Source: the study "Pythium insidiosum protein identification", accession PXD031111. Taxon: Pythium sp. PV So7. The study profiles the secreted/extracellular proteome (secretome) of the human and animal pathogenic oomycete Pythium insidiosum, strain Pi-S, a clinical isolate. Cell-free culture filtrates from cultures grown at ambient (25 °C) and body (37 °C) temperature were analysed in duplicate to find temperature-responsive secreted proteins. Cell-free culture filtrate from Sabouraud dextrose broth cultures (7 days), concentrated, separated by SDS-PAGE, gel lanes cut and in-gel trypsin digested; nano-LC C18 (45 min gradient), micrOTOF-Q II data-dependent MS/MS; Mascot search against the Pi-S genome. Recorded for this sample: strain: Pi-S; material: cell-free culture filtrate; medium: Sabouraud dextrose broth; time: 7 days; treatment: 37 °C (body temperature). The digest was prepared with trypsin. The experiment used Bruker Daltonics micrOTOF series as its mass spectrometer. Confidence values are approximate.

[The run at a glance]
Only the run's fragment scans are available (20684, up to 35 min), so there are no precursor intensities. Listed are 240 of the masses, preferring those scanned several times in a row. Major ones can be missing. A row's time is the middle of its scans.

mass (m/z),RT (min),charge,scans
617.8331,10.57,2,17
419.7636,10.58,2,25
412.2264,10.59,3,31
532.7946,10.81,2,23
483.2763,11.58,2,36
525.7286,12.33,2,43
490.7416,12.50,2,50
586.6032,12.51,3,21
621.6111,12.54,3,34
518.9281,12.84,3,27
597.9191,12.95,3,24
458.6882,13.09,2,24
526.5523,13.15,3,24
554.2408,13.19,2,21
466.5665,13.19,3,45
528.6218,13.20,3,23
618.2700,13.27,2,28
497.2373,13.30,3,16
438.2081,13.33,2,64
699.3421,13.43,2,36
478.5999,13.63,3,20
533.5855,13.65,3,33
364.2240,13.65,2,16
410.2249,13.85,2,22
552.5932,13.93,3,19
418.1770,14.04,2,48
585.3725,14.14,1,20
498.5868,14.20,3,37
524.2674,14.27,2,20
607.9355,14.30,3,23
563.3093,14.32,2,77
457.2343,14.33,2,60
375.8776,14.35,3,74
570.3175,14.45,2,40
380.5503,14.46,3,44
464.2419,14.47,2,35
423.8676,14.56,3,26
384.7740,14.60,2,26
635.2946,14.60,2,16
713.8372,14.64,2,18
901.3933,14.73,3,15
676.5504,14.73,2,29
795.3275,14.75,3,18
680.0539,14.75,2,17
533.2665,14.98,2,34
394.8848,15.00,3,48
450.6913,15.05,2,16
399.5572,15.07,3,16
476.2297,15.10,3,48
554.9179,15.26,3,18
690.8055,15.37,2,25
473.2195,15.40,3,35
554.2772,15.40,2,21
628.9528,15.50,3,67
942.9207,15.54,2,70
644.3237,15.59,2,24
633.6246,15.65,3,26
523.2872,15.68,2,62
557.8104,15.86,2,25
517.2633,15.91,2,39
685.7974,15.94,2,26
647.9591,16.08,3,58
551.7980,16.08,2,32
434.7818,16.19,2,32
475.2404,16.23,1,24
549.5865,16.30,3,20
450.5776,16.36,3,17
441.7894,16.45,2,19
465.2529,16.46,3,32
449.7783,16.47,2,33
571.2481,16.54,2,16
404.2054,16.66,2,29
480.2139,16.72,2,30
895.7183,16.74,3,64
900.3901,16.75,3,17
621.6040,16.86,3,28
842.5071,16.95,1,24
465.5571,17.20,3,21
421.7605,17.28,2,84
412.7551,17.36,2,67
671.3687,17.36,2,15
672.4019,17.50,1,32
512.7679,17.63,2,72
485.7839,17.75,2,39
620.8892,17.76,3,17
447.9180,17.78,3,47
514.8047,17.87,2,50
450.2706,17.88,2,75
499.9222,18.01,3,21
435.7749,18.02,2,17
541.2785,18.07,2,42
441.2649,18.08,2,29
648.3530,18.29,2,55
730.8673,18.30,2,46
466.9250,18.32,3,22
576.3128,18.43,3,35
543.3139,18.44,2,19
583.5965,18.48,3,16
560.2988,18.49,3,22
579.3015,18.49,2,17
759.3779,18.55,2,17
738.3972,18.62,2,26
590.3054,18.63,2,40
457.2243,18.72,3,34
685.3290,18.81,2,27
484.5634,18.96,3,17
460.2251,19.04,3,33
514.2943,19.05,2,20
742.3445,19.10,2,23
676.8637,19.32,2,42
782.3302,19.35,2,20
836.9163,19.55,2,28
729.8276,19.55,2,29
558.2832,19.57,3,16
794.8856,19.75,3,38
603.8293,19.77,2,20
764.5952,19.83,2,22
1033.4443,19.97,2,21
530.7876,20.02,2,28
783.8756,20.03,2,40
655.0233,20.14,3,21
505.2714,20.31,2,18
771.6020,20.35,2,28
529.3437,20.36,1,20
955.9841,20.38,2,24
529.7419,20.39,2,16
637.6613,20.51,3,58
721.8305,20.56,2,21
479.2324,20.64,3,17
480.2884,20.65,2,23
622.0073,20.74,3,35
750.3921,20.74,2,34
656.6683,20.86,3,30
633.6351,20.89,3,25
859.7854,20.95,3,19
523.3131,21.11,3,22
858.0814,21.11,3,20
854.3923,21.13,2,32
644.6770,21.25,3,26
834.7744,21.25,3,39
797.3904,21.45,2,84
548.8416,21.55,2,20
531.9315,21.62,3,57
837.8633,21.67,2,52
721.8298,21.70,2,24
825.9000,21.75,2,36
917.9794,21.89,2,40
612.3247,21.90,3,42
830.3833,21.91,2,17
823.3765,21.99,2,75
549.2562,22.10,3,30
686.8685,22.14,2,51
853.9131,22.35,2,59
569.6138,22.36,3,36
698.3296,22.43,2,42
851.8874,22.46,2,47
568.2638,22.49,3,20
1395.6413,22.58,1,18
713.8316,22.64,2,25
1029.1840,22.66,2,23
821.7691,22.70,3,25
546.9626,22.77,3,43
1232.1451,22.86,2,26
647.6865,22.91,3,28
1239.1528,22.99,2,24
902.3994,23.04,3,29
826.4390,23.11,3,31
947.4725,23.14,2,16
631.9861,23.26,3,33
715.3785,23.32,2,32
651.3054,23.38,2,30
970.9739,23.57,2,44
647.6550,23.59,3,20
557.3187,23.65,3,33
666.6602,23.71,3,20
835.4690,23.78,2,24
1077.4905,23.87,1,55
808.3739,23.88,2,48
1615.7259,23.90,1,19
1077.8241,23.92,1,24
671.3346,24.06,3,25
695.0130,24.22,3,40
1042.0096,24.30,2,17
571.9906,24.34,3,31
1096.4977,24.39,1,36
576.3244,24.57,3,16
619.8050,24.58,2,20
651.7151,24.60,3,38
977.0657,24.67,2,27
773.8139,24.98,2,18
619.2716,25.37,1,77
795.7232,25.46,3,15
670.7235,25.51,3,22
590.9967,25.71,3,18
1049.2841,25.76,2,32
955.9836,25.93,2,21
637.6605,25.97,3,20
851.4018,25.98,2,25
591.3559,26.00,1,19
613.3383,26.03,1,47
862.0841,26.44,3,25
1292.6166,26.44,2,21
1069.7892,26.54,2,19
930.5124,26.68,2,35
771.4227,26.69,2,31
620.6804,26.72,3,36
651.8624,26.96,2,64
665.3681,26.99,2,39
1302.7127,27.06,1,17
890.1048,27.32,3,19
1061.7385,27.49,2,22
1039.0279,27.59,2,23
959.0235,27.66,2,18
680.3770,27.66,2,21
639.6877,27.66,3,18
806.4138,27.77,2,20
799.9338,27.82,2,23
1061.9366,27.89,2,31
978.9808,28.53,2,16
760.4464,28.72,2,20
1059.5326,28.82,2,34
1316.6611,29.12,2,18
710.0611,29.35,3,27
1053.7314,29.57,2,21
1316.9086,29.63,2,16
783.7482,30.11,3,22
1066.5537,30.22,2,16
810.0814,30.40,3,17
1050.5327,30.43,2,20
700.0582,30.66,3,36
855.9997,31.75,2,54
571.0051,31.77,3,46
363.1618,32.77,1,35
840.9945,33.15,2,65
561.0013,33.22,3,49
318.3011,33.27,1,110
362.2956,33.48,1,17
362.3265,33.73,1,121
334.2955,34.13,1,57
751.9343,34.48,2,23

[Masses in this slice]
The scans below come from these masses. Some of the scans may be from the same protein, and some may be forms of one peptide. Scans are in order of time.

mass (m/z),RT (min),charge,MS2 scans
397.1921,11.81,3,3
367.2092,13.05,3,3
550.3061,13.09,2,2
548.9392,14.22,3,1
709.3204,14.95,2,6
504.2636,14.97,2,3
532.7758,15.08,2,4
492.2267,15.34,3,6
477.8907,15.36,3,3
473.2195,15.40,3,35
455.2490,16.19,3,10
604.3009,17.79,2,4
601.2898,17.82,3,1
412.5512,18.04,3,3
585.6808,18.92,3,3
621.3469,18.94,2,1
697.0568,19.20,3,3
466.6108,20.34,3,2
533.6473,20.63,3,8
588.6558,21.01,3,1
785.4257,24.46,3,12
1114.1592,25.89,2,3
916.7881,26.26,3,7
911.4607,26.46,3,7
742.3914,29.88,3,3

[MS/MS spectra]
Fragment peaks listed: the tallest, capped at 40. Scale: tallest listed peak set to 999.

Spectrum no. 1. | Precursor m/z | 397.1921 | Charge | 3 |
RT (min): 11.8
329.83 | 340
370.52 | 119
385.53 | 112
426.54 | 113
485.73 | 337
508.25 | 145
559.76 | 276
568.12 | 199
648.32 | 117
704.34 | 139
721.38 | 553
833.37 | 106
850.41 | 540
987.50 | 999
Top hit: AMHEGRDFAR
Confidence: 90%
Source protein: glucan 1,4-alpha-glucosidase (P43SY_011123, A0AAD5Q4I3, Pythium insidiosum)
Explained peaks:
329.83	y8^3+
485.73	y8-17^2+
508.25	y4
559.76	y9^2+
704.34	y6-17
721.38	y6
850.41	y7

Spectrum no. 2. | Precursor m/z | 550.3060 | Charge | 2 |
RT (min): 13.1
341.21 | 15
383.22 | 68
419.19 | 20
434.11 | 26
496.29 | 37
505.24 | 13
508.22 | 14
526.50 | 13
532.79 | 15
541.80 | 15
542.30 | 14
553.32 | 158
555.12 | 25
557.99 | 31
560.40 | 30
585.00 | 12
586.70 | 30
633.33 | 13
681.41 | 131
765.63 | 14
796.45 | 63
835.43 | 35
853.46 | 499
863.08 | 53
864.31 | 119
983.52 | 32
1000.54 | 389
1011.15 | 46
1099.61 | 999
Top hit: VFGDKGIHAR
Confidence: 99%
Source protein: Endoribonuclease L-PSP/chorismate mutase-like domain-containing protein (P43SY_005831, A0AAD5LQT4, Pythium insidiosum)
Explained peaks:
341.21	y6^2+
383.22	y3
419.19	b4
496.29	y4
553.32	y5
681.41	y6
796.45	y7
853.46	y8
983.52	y9-17
1000.54	y9
1099.61	parent

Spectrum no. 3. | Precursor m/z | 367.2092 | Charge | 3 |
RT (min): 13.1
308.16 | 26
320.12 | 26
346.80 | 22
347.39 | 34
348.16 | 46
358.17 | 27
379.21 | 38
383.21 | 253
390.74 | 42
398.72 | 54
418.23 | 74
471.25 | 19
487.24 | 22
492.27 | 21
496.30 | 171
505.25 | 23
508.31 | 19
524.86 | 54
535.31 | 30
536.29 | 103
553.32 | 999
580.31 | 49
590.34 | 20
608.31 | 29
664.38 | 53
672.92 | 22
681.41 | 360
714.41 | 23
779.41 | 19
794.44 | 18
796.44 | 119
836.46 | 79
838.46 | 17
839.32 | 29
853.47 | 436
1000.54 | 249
Same neutral mass as scan 2, in a different charge state and at about the same time. Shared peaks include that scan's y3, y4, y5, y6, y7, y8 and y9.
Top hit: VFGDKGIHAR
Confidence: 99%
Source protein: Endoribonuclease L-PSP/chorismate mutase-like domain-containing protein (P43SY_005831, A0AAD5LQT4, Pythium insidiosum)
Explained peaks:
320.12	FGD internal
358.17	GDKG internal
379.21	GIHA internal
383.21	y3
398.72	y7^2+
418.23	y8-18^2+
496.30	y4
536.29	y5-17
553.32	y5
664.38	y6-17
681.41	y6
779.41	y7-17
796.44	y7
853.47	y8
1000.54	y9

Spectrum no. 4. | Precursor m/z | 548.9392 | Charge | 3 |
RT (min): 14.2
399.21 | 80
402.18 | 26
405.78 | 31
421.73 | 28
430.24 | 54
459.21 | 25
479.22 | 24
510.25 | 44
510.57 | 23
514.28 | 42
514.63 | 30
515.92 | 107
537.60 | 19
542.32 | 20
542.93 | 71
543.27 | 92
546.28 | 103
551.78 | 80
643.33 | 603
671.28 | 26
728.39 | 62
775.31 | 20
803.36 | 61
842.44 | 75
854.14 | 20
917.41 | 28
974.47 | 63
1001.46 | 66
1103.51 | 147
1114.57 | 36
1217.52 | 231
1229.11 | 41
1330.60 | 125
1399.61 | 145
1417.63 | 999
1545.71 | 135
Top hit: VKSINADNC(cam)PFSHR
Confidence: 99%
Source protein: Secreted protein (P43SY_003259, A0AAD5LY09, Pythium insidiosum)
Explained peaks:
399.21	y3
402.18	y6^2+
421.73	b8^2+
459.21	y7^2+
542.32	b5
542.93	parent-18^3+
546.28	y4
643.33	y5
728.39	b7
803.36	y6
842.44	b8
917.41	y7
1217.52	y10
1330.60	y11
1399.61	y12-18
1417.63	y12
1545.71	y13

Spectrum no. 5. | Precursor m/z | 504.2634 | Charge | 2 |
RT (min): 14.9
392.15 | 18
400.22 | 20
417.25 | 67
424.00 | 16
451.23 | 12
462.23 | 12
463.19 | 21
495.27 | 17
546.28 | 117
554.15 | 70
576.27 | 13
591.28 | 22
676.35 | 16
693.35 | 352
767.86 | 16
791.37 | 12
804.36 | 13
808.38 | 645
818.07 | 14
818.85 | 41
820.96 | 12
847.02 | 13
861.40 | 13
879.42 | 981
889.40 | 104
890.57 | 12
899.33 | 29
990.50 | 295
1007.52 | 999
Top hit: KADFELER
Confidence: 70%
Could also be: KADFEIER (confidence 25%)
Mass alone cannot separate the I and L versions.
Source protein: Secreted protein (P43SY_003259, A0AAD5LY09, Pythium insidiosum)
Explained peaks (first sequence):
417.25	y3
462.23	b4
463.19	ADFE internal
546.28	y4
591.28	b5
693.35	y5
808.38	y6
879.42	y7
1007.52	parent

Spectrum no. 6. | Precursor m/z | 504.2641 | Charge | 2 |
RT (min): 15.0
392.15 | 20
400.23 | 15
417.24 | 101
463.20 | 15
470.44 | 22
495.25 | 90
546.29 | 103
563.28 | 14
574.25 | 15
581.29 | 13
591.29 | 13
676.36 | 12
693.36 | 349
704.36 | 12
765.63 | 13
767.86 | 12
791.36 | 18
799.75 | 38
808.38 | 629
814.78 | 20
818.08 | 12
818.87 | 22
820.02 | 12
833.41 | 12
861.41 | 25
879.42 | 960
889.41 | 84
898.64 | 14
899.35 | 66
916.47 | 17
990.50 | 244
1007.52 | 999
Top hit: KADFELER
Confidence: 70%
Could also be: KADFEIER (confidence 25%)
Mass alone cannot separate the I and L versions.
Source protein: Secreted protein (P43SY_003259, A0AAD5LY09, Pythium insidiosum)
Explained peaks (first sequence):
392.15	DFE internal
400.23	y3-17
417.24	y3
495.25	parent-18^2+
546.29	y4
574.25	b5-17
693.36	y5
704.36	b6
791.36	y6-17
808.38	y6
833.41	b7
861.41	y7-18
879.42	y7
1007.52	parent

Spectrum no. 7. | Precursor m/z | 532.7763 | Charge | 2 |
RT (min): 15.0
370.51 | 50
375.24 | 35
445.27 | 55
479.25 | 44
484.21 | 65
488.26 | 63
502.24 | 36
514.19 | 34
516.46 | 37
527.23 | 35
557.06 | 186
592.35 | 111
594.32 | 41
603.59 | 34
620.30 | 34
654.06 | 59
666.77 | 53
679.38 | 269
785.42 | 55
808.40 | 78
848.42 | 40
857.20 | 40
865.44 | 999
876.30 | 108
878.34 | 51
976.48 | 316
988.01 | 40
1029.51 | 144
Top hit: AQGESFAGVAK
Confidence: 99%
Source protein: Flavodoxin-like domain-containing protein (P43SY_005798, A0AAD5MJB6, Pythium insidiosum)
Explained peaks:
445.27	y5
592.35	y6
679.38	y7
848.42	y9-17
865.44	y9

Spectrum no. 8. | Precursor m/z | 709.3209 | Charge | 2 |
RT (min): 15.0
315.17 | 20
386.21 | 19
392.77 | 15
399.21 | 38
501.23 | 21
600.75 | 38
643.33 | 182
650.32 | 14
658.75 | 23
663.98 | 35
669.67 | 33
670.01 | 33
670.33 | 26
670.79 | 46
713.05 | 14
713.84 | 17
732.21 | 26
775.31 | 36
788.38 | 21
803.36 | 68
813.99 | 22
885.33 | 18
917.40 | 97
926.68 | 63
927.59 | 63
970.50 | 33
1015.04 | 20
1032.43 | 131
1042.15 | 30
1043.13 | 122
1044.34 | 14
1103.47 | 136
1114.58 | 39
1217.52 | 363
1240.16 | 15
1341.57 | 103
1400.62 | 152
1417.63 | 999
Against scan 4, this peptide measures about 227.17 Da lighter. The peaks in common include scan 4's y3, y5, y6, y7 and y10. Moved by the same mass: scan 4's b7 to 501.23 (b5 here).
Top hit: SINADNC(cam)PFSHR
Confidence: 99%
Source protein: Secreted protein (P43SY_003259, A0AAD5LY09, Pythium insidiosum)
Explained peaks:
315.17	b3
386.21	b4
399.21	y3
501.23	b5
600.75	y10-17^2+
643.33	y5
775.31	b7
803.36	y6
917.40	y7
1032.43	y8
1103.47	y9
1217.52	y10
1417.63	parent

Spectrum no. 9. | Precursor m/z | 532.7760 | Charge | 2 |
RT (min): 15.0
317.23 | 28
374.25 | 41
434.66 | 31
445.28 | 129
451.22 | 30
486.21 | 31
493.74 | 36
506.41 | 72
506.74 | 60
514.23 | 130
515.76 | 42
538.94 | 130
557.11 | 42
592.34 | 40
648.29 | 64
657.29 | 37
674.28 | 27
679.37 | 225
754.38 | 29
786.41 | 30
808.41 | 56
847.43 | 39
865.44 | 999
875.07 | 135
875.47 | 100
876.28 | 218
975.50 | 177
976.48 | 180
Same precursor as scan 7 and at about the same time. Recurring here: scan 7's y5, y6, y7 and y9.
Top hit: AQGESFAGVAK
Confidence: 99%
Source protein: Flavodoxin-like domain-containing protein (P43SY_005798, A0AAD5MJB6, Pythium insidiosum)
Explained peaks:
445.28	y5
592.34	y6
674.28	b7-17
679.37	y7
808.41	y8
847.43	y9-18
865.44	y9
975.50	y10-18
976.48	y10-17

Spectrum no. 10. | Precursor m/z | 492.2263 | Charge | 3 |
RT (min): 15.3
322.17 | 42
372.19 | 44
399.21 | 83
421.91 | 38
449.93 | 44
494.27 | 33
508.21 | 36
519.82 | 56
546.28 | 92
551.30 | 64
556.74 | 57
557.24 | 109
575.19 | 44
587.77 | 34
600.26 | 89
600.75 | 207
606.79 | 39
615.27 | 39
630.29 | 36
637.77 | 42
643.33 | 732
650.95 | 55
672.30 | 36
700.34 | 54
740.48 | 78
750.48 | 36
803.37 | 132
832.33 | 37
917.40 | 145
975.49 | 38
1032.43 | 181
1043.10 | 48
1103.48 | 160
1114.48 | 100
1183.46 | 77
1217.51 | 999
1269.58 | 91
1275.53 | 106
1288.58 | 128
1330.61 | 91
Relative to scan 8, the neutral mass is about 57.03 Da heavier. The peaks in common include scan 8's y3, y5, y6, y7, y8, y9 and y10. Shifted by that mass: that scan's b3 to 372.19, b7 to 832.33.
Top hit: (cam)-SINADNC(cam)PFSHR
Confidence: 75%
Source protein: Secreted protein (P43SY_003259, A0AAD5LY09, Pythium insidiosum), if the peptide is right
Explained peaks:
322.17	y5^2+
372.19	b3
399.21	y3
508.21	y8-17^2+
546.28	y4
600.26	y10-18^2+
600.75	y10-17^2+
643.33	y5
672.30	b6
803.37	y6
832.33	b7
917.40	y7
1032.43	y8
1103.48	y9
1217.51	y10
1330.61	y11

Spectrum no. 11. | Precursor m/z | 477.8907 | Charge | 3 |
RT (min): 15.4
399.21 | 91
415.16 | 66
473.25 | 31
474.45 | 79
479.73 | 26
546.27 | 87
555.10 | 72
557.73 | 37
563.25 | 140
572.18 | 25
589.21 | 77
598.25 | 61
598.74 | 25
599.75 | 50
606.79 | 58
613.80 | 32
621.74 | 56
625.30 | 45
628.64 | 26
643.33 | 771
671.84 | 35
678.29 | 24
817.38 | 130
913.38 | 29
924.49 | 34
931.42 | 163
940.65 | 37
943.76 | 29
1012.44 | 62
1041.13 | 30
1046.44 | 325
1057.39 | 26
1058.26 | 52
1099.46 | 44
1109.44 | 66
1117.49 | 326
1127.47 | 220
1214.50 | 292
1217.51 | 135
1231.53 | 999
Relative to scan 8, the neutral mass is about 14.02 Da heavier. The peaks in common include scan 8's y3 and y5. Shifted by that mass: that scan's y6 to 817.38, y7 to 931.42, y8 to 1046.44, y9 to 1117.49, y10 to 1231.53.
Top hit: SINADNC(pam)PFSHR
Confidence: 90%
Source protein: Secreted protein (P43SY_003259, A0AAD5LY09, Pythium insidiosum)
Explained peaks:
399.21	y3
415.16	NADN internal
546.27	y4
598.25	b6-17
643.33	y5
817.38	y6
931.42	y7
1046.44	y8
1099.46	y9-18
1117.49	y9
1214.50	y10-17
1231.53	y10

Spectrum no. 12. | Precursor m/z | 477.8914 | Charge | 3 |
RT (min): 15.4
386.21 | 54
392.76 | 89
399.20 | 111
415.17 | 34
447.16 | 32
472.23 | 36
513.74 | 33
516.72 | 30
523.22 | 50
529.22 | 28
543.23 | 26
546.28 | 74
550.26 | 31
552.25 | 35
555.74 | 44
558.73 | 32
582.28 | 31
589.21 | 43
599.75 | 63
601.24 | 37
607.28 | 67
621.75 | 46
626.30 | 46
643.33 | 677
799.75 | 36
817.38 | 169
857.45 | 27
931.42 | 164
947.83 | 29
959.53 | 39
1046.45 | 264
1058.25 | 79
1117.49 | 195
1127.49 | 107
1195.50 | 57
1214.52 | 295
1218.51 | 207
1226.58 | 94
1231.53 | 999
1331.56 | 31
Same precursor as scan 11 and at about the same time. The peaks in common include scan 11's y3, y4, y5, y6, y7, y8, y9 and y10.
Top hit: SINADNC(pam)PFSHR
Confidence: 90%
Source protein: Secreted protein (P43SY_003259, A0AAD5LY09, Pythium insidiosum)
Explained peaks:
386.21	b4
399.20	y3
546.28	y4
626.30	y5-17
643.33	y5
817.38	y6
931.42	y7
1046.45	y8
1117.49	y9
1214.52	y10-17
1231.53	y10

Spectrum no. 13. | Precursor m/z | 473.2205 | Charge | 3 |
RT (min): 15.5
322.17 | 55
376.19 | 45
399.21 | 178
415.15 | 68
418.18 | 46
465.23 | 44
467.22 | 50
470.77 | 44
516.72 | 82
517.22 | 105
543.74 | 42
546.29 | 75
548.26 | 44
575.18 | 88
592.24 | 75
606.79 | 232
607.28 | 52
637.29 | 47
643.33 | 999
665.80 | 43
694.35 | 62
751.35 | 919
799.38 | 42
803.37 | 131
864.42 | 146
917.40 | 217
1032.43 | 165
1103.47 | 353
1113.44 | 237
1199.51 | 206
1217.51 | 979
Same neutral mass as scan 8, at another charge. The peaks in common include that scan's y3, y5, y6, y7, y8, y9 and y10.
Top hit: SINADNC(cam)PFSHR
Confidence: 99%
Source protein: Secreted protein (P43SY_003259, A0AAD5LY09, Pythium insidiosum)
Explained peaks:
322.17	y5^2+
399.21	y3
516.72	y8^2+
546.29	y4
643.33	y5
665.80	y11^2+
803.37	y6
917.40	y7
1032.43	y8
1103.47	y9
1199.51	y10-18
1217.51	y10

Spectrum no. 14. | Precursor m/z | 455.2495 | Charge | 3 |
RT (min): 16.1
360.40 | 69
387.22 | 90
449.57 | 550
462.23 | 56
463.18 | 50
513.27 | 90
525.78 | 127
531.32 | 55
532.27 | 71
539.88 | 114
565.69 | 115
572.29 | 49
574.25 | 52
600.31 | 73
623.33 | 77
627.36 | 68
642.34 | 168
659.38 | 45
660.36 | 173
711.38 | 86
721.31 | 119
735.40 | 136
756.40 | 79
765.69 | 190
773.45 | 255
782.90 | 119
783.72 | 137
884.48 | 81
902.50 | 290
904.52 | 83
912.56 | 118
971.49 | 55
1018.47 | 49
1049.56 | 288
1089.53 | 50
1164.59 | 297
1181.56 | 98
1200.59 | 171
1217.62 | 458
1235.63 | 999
Top hit: KADFELERIDK
Confidence: 70%
Could also be: KADFEIERIDK (confidence 25%)
Mass alone cannot separate the I and L versions.
Source protein: Secreted protein (P43SY_003259, A0AAD5LY09, Pythium insidiosum)
Explained peaks (first sequence):
387.22	y6^2+
449.57	parent-17^3+
462.23	b4
463.18	ADFE internal
531.32	y4
574.25	b5-17
600.31	b10-18^2+
660.36	y5
773.45	y6
884.48	y7-18
902.50	y7
971.49	b8-18
1049.56	y8
1164.59	y9
1200.59	b10-17
1217.62	b10
1235.63	y10

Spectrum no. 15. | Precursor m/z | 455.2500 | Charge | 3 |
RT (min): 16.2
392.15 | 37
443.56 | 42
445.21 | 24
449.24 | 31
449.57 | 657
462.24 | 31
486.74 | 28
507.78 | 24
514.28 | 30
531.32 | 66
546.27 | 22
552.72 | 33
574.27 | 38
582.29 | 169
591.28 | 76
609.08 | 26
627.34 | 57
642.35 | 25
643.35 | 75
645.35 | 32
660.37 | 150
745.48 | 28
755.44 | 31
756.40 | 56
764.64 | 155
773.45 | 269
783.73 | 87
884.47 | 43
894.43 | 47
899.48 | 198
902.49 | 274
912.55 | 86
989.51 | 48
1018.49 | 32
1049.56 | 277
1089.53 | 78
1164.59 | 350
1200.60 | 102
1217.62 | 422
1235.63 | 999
Top hit: KADFELERIDK
Confidence: 70%
Could also be: KADFEIERIDK (confidence 25%)
Mass alone cannot separate the I and L versions.
Source protein: Secreted protein (P43SY_003259, A0AAD5LY09, Pythium insidiosum)
Explained peaks (first sequence):
392.15	DFE internal
445.21	b4-17
449.24	parent-18^3+
449.57	parent-17^3+
462.24	b4
486.74	b8-17^2+
591.28	b5
642.35	y5-18
660.37	y5
755.44	y6-18
773.45	y6
902.49	y7
989.51	b8
1049.56	y8
1164.59	y9
1200.60	b10-17
1217.62	b10
1235.63	y10

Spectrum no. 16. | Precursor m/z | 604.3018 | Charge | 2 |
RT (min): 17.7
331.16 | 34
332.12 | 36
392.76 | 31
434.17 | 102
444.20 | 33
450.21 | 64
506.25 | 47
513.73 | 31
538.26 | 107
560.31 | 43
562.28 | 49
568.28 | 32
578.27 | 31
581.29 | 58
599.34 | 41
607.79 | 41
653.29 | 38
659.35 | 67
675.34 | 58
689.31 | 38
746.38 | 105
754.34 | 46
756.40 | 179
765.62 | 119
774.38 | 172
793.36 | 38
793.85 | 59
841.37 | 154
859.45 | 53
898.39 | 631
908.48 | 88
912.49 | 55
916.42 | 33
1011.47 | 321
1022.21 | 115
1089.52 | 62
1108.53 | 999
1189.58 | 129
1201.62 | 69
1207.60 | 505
Top hit: VPIGSTDFSER
Confidence: 99%
Source protein: RING-type domain-containing protein (P43SY_005846, A0AAD5LQU4, Pythium insidiosum)
Explained peaks:
506.25	y9^2+
538.26	y4
653.29	y5
754.34	y6
841.37	y7
898.39	y8
1011.47	y9
1108.53	y10
1207.60	parent

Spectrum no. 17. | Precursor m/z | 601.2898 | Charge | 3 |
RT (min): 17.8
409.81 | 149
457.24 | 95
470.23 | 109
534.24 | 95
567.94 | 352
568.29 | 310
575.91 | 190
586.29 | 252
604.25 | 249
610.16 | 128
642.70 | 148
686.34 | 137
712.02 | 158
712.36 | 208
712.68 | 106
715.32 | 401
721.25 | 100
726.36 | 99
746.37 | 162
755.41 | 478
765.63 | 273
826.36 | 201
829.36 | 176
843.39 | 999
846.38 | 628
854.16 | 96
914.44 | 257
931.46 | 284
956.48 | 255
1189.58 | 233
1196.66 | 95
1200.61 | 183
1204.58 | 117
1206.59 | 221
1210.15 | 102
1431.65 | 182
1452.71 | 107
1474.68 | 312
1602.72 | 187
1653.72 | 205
Top hit: LKD(me)NSNC(cam)IQEFYEK
Confidence: 25%
Could also be: LK(me)DNSNC(cam)IQEFYEK (confidence 10%)
Same sequence; the site is what is uncertain.
Source protein: Haloacid dehalogenase-like hydrolase (P43SY_003764, A0AAD5LAT8, Pythium insidiosum), if the peptide is right
Explained peaks (first sequence):
470.23	y7-17^2+
568.29	y4-18
586.29	y4
686.34	b6
715.32	y5
826.36	y6-17
829.36	b7-17
843.39	y6
846.38	b7
956.48	y7

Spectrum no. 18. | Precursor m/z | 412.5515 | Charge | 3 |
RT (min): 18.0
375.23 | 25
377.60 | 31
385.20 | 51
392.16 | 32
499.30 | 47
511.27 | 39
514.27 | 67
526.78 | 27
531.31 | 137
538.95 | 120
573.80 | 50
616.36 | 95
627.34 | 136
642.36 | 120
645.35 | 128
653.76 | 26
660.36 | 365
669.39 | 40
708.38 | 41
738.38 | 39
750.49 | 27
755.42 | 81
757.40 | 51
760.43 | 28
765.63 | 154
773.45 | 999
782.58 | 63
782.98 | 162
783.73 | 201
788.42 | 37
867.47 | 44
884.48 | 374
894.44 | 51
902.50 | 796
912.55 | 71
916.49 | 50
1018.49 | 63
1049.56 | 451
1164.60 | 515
Top hit: ADFELERIDK
Confidence: 70%
Could also be: ADFEIERIDK (confidence 25%)
Mass alone cannot separate the I and L versions.
Source protein: Secreted protein (P43SY_003259, A0AAD5LY09, Pythium insidiosum)
Explained peaks (first sequence):
375.23	y3
531.31	y4
573.80	y9-18^2+
642.36	y5-18
660.36	y5
773.45	y6
884.48	y7-18
902.50	y7
1049.56	y8
1164.60	y9

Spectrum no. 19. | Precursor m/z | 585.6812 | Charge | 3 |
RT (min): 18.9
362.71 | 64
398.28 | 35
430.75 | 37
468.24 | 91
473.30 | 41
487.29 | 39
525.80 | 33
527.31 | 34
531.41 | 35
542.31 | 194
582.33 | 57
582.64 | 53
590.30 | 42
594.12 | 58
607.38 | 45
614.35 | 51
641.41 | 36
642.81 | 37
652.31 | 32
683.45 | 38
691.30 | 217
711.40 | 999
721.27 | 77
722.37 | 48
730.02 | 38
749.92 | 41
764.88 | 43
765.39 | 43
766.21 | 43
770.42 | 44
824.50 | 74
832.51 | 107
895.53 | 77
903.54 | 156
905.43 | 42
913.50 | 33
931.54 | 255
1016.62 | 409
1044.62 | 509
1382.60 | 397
Top hit: RIKELGYALPAVAEPK
Confidence: 90%
Source protein: Endoribonuclease L-PSP/chorismate mutase-like domain-containing protein (P43SY_005831, A0AAD5LQT4, Pythium insidiosum)
Explained peaks:
398.28	b3
430.75	b7^2+
468.24	PAVAE internal
614.35	y6
711.40	y7
824.50	y8
895.53	y9
931.54	b8
1016.62	a9
1044.62	b9

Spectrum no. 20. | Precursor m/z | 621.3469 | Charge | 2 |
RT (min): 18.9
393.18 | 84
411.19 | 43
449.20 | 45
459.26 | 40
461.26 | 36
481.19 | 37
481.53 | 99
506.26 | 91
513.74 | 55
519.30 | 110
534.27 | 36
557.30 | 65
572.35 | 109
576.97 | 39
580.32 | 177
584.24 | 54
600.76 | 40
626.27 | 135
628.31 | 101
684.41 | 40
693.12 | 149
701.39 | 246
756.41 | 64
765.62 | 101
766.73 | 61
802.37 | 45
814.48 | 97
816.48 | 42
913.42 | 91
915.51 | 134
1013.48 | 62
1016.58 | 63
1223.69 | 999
Top hit: QPTTLELNVAR
Confidence: 95%
Source protein: Flavodoxin-like domain-containing protein (P43SY_005798, A0AAD5MJB6, Pythium insidiosum)
Explained peaks:
411.19	b4-17
572.35	y5
701.39	y6
814.48	y7
915.51	y8
1016.58	y9

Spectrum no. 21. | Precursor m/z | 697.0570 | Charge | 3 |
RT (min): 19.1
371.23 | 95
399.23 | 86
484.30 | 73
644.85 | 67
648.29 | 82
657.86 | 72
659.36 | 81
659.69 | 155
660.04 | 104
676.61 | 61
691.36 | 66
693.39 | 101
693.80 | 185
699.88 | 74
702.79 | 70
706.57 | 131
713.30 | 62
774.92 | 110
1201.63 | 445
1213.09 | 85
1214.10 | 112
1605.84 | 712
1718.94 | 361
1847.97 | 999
Top hit: IKELGYALPAVAEPKGNYR
Confidence: 90%
Source protein: Endoribonuclease L-PSP/chorismate mutase-like domain-containing protein (P43SY_005831, A0AAD5LQT4, Pythium insidiosum)
Explained peaks:
371.23	b3
484.30	b4
657.86	y12^2+
659.36	y18^3+
659.69	y18^3+ isotope
693.39	y13^2+
774.92	y14^2+
1201.63	y11
1605.84	y15
1718.94	y16
1847.97	y17

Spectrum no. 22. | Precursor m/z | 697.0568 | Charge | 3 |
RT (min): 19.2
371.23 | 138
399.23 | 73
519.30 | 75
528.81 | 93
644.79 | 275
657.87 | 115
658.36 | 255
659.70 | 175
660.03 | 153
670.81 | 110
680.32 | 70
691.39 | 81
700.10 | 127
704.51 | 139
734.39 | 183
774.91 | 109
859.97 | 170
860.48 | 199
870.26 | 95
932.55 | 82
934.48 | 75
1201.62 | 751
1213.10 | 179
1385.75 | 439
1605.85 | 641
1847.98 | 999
Same precursor as scan 21 and at about the same time. Recurring here: scan 21's b3, y11, y12^2+, y14^2+, y15 and y17.
Top hit: IKELGYALPAVAEPKGNYR
Confidence: 99%
Source protein: Endoribonuclease L-PSP/chorismate mutase-like domain-containing protein (P43SY_005831, A0AAD5LQT4, Pythium insidiosum)
Explained peaks:
371.23	b3
528.81	b10^2+
657.87	y12^2+
691.39	parent-17^3+
734.39	y6
774.91	y14^2+
859.97	y16^2+
860.48	y16^2+ isotope
934.48	y8
1201.62	y11
1385.75	y13
1605.85	y15
1847.98	y17

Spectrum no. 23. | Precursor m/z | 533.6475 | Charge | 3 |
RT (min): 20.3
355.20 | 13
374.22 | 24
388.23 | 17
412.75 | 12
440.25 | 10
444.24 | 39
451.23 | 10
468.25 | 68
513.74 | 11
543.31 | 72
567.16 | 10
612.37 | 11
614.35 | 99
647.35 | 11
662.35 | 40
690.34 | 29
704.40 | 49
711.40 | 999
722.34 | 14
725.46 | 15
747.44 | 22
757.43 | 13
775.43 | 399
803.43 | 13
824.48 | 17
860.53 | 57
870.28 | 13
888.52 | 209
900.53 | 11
Relative to scan 19, the neutral mass is about 156.10 Da lighter. Recurring here: scan 19's y6, y7 and y8. Moved by the same mass: that scan's b8 to 775.43 (b7 here), b9 to 888.52 (b8 here).
Top hit: IKELGYALPAVAEPK
Confidence: 90%
Source protein: Endoribonuclease L-PSP/chorismate mutase-like domain-containing protein (P43SY_005831, A0AAD5LQT4, Pythium insidiosum)
Explained peaks:
388.23	b7^2+
412.75	y8^2+
444.24	y4
468.25	PAVAE internal
543.31	y5
614.35	y6
704.40	b6
711.40	y7
747.44	a7
757.43	b7-18
775.43	b7
824.48	y8
860.53	a8
888.52	b8

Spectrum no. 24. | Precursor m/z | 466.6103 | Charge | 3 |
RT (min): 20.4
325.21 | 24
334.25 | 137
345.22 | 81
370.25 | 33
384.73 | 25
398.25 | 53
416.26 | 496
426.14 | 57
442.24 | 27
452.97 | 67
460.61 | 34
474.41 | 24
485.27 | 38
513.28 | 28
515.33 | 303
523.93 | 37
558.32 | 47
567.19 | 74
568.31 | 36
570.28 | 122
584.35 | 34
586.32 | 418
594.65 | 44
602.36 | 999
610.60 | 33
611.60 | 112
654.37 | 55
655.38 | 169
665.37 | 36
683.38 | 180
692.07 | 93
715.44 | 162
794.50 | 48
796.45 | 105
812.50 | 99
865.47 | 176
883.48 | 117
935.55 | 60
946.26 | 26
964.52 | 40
Top hit: TDKAGLPLSVAIGR
Confidence: 90%
Source protein: glucan 1,4-alpha-glucosidase (P43SY_011123, A0AAD5Q4I3, Pythium insidiosum)
Explained peaks:
398.25	y8-17^2+
416.26	y4
442.24	b9^2+
460.61	parent-18^3+
515.33	y5
568.31	b6-18
584.35	y6-18
586.32	b6
602.36	y6
683.38	b7
715.44	y7
794.50	y8-18
796.45	b8
812.50	y8
865.47	b9-18
883.48	b9

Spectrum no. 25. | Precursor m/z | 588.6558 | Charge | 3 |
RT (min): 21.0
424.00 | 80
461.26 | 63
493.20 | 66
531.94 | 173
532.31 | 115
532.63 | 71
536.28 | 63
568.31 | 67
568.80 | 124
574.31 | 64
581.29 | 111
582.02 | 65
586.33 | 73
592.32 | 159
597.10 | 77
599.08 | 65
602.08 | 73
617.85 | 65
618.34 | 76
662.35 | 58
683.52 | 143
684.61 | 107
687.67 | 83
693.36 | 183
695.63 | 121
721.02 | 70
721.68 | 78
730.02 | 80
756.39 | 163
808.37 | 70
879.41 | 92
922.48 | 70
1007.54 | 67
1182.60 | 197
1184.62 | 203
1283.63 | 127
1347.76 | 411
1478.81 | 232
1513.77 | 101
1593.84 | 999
Top hit: GIDMIVKKADFELER
Confidence: 99%
Source protein: Secreted protein (P43SY_003259, A0AAD5LY09, Pythium insidiosum)
Explained peaks:
568.31	y9^2+
617.85	y10^2+
693.36	y5
808.37	y6
879.41	y7
1007.54	y8
1347.76	y11
1478.81	y12
1593.84	y13

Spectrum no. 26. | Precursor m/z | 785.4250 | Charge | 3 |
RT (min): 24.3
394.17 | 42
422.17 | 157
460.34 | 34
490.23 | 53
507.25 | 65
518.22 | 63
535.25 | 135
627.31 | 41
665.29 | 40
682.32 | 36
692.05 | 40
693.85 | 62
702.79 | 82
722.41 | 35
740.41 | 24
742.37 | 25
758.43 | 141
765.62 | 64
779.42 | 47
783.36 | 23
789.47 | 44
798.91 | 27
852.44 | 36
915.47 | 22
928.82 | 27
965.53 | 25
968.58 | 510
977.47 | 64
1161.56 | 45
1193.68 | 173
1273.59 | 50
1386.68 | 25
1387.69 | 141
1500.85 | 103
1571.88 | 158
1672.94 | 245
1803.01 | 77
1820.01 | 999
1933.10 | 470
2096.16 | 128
Top hit: SGNYIFTAGHLPQPIGGDLIVGK
Confidence: 99%
Source protein: Endoribonuclease L-PSP/chorismate mutase-like domain-containing protein (P43SY_005831, A0AAD5LQT4, Pythium insidiosum)
Explained peaks:
394.17	a4
422.17	b4
507.25	a5
518.22	b5-17
535.25	b5
665.29	b6-17
682.32	b6
693.85	b13^2+
722.41	y14^2+
742.37	b14^2+
758.43	y8
779.42	parent-18^3+
783.36	b7
798.91	b15^2+
968.58	y10
1161.56	b11
1193.68	y12
1386.68	b13
1500.85	y15
1571.88	y16
1672.94	y17
1803.01	y18-17
1820.01	y18
1933.10	y19
2096.16	y20

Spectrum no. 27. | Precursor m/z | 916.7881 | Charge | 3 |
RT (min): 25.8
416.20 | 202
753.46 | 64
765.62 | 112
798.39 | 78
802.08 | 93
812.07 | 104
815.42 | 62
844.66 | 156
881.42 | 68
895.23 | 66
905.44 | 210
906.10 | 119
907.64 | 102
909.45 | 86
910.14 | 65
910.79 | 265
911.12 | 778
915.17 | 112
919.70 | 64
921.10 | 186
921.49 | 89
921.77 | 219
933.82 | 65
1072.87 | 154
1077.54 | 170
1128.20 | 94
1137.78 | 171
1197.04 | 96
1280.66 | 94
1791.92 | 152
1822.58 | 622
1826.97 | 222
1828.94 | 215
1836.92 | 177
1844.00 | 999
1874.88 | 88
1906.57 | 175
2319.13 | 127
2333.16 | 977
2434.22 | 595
Top hit: unidentified

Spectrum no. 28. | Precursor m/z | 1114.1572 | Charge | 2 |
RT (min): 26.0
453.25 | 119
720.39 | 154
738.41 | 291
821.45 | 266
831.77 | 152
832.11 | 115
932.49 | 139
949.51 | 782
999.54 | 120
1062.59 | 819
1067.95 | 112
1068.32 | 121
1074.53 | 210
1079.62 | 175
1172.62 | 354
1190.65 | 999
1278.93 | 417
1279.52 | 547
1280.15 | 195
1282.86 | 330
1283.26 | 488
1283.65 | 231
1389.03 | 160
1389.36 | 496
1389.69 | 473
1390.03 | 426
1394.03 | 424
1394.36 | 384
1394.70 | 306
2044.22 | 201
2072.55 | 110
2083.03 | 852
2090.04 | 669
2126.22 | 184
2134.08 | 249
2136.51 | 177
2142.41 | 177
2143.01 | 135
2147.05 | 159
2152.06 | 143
Top hit: none found

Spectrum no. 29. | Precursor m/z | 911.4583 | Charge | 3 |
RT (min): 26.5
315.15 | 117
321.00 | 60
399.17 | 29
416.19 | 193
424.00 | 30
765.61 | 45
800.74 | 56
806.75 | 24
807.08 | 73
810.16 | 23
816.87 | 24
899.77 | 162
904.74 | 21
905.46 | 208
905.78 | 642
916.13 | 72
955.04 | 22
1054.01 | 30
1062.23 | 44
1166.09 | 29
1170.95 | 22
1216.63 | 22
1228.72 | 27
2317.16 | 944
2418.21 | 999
Top hit: WQTPLTFLAGNANPNKDVPETMC(cam)K
Confidence: 60%
Source protein: a variant or close relative of Secreted protein (P43SY_003259, A0AAD5LY09, Pythium insidiosum), if the peptide is right
Explained peaks:
315.15	b2
399.17	b3-17
416.19	b3
905.46	parent-18^3+
905.78	parent-17^3+
1054.01	y19^2+
2317.16	y21
2418.21	y22

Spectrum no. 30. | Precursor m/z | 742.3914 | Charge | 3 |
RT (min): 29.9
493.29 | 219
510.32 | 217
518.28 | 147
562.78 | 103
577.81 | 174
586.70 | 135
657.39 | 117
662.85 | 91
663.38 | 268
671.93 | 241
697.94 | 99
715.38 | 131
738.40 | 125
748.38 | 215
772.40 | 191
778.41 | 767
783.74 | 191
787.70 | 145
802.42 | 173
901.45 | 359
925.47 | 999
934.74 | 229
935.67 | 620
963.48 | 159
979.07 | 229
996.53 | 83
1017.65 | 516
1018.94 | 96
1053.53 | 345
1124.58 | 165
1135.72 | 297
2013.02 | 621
Top hit: VISPIFDELSAQFDGIQFAK
Confidence: 99%
Source protein: Thioredoxin domain-containing protein (P43SY_003096, A0AAD5QEF7, Pythium insidiosum)
Explained peaks:
510.32	b5
518.28	y9-18^2+
562.78	y10^2+
657.39	b6
662.85	y12^2+
663.38	y6
778.41	y7
901.45	b8
925.47	y8
963.48	y17^2+
996.53	b9-18
1053.53	y9
1124.58	y10
2013.02	y18

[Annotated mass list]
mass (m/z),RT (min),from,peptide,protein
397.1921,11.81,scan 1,AMHEGRDFAR,"glucan 1,4-alpha-glucosidase (A0AAD5Q4I3)"
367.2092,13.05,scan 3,VFGDKGIHAR,Endoribonuclease L-PSP/chorismate mutase-like domain-containing protein (A0AAD5LQT4)
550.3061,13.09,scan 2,VFGDKGIHAR,Endoribonuclease L-PSP/chorismate mutase-like domain-containing protein (A0AAD5LQT4)
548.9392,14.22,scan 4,VKSINADNC(cam)PFSHR,Secreted protein (A0AAD5LY09)
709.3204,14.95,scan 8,SINADNC(cam)PFSHR,Secreted protein (A0AAD5LY09)
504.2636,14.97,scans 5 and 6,KADFELER (I or L uncertain),Secreted protein (A0AAD5LY09)
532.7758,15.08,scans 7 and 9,AQGESFAGVAK,Flavodoxin-like domain-containing protein (A0AAD5MJB6)
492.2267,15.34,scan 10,(cam)-SINADNC(cam)PFSHR (uncertain),"Secreted protein (A0AAD5LY09), if the peptide is right"
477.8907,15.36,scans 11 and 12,SINADNC(pam)PFSHR,Secreted protein (A0AAD5LY09)
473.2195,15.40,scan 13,SINADNC(cam)PFSHR,Secreted protein (A0AAD5LY09)
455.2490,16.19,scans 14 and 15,KADFELERIDK (I or L uncertain),Secreted protein (A0AAD5LY09)
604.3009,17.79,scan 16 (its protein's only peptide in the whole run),VPIGSTDFSER,RING-type domain-containing protein (A0AAD5LQU4) (rests on one peptide)
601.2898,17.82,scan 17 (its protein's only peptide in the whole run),LKD(me)NSNC(cam)IQEFYEK (only a guess),"Haloacid dehalogenase-like hydrolase (A0AAD5LAT8), if the peptide is right (rests on one peptide)"
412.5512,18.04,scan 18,ADFELERIDK (I or L uncertain),Secreted protein (A0AAD5LY09)
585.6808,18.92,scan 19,RIKELGYALPAVAEPK,Endoribonuclease L-PSP/chorismate mutase-like domain-containing protein (A0AAD5LQT4)
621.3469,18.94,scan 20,QPTTLELNVAR,Flavodoxin-like domain-containing protein (A0AAD5MJB6)
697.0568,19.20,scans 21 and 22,IKELGYALPAVAEPKGNYR,Endoribonuclease L-PSP/chorismate mutase-like domain-containing protein (A0AAD5LQT4)
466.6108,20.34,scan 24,TDKAGLPLSVAIGR,"glucan 1,4-alpha-glucosidase (A0AAD5Q4I3)"
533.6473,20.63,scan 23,IKELGYALPAVAEPK,Endoribonuclease L-PSP/chorismate mutase-like domain-containing protein (A0AAD5LQT4)
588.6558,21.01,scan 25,GIDMIVKKADFELER,Secreted protein (A0AAD5LY09)
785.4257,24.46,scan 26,SGNYIFTAGHLPQPIGGDLIVGK,Endoribonuclease L-PSP/chorismate mutase-like domain-containing protein (A0AAD5LQT4)
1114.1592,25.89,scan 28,unknown,-
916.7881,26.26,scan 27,unknown,-
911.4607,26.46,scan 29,WQTPLTFLAGNANPNKDVPETMC(cam)K (uncertain),"a variant or close relative of Secreted protein (A0AAD5LY09), if the peptide is right"
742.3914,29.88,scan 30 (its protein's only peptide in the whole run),VISPIFDELSAQFDGIQFAK,Thioredoxin domain-containing protein (A0AAD5QEF7) (rests on one peptide)

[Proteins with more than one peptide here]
- Scans 1 and 24: 2 peptides of glucan 1,4-alpha-glucosidase (P43SY_011123, A0AAD5Q4I3, Pythium insidiosum). These scans cover residues 134-143 and 233-246 of its 392 residues.
- Scans 2, 3, 19, 21, 22, 23 and 26: 5 peptides of Endoribonuclease L-PSP/chorismate mutase-like domain-containing protein (P43SY_005831, A0AAD5LQT4, Pythium insidiosum). These scans cover residues 23-42, 47-69 and 137-146 of its 170 residues.
- Scans 4, 5, 6, 8, 11, 12, 13, 14, 15, 18 and 25: 6 peptides of Secreted protein (P43SY_003259, A0AAD5LY09, Pythium insidiosum). These scans cover residues 76-89 and 403-420 of its 532 residues. Scans 10 and 29 may belong here too.
- Scans 7, 9 and 20: 2 peptides of Flavodoxin-like domain-containing protein (P43SY_005798, A0AAD5MJB6, Pythium insidiosum). These scans cover residues 175-196 of its 200 residues.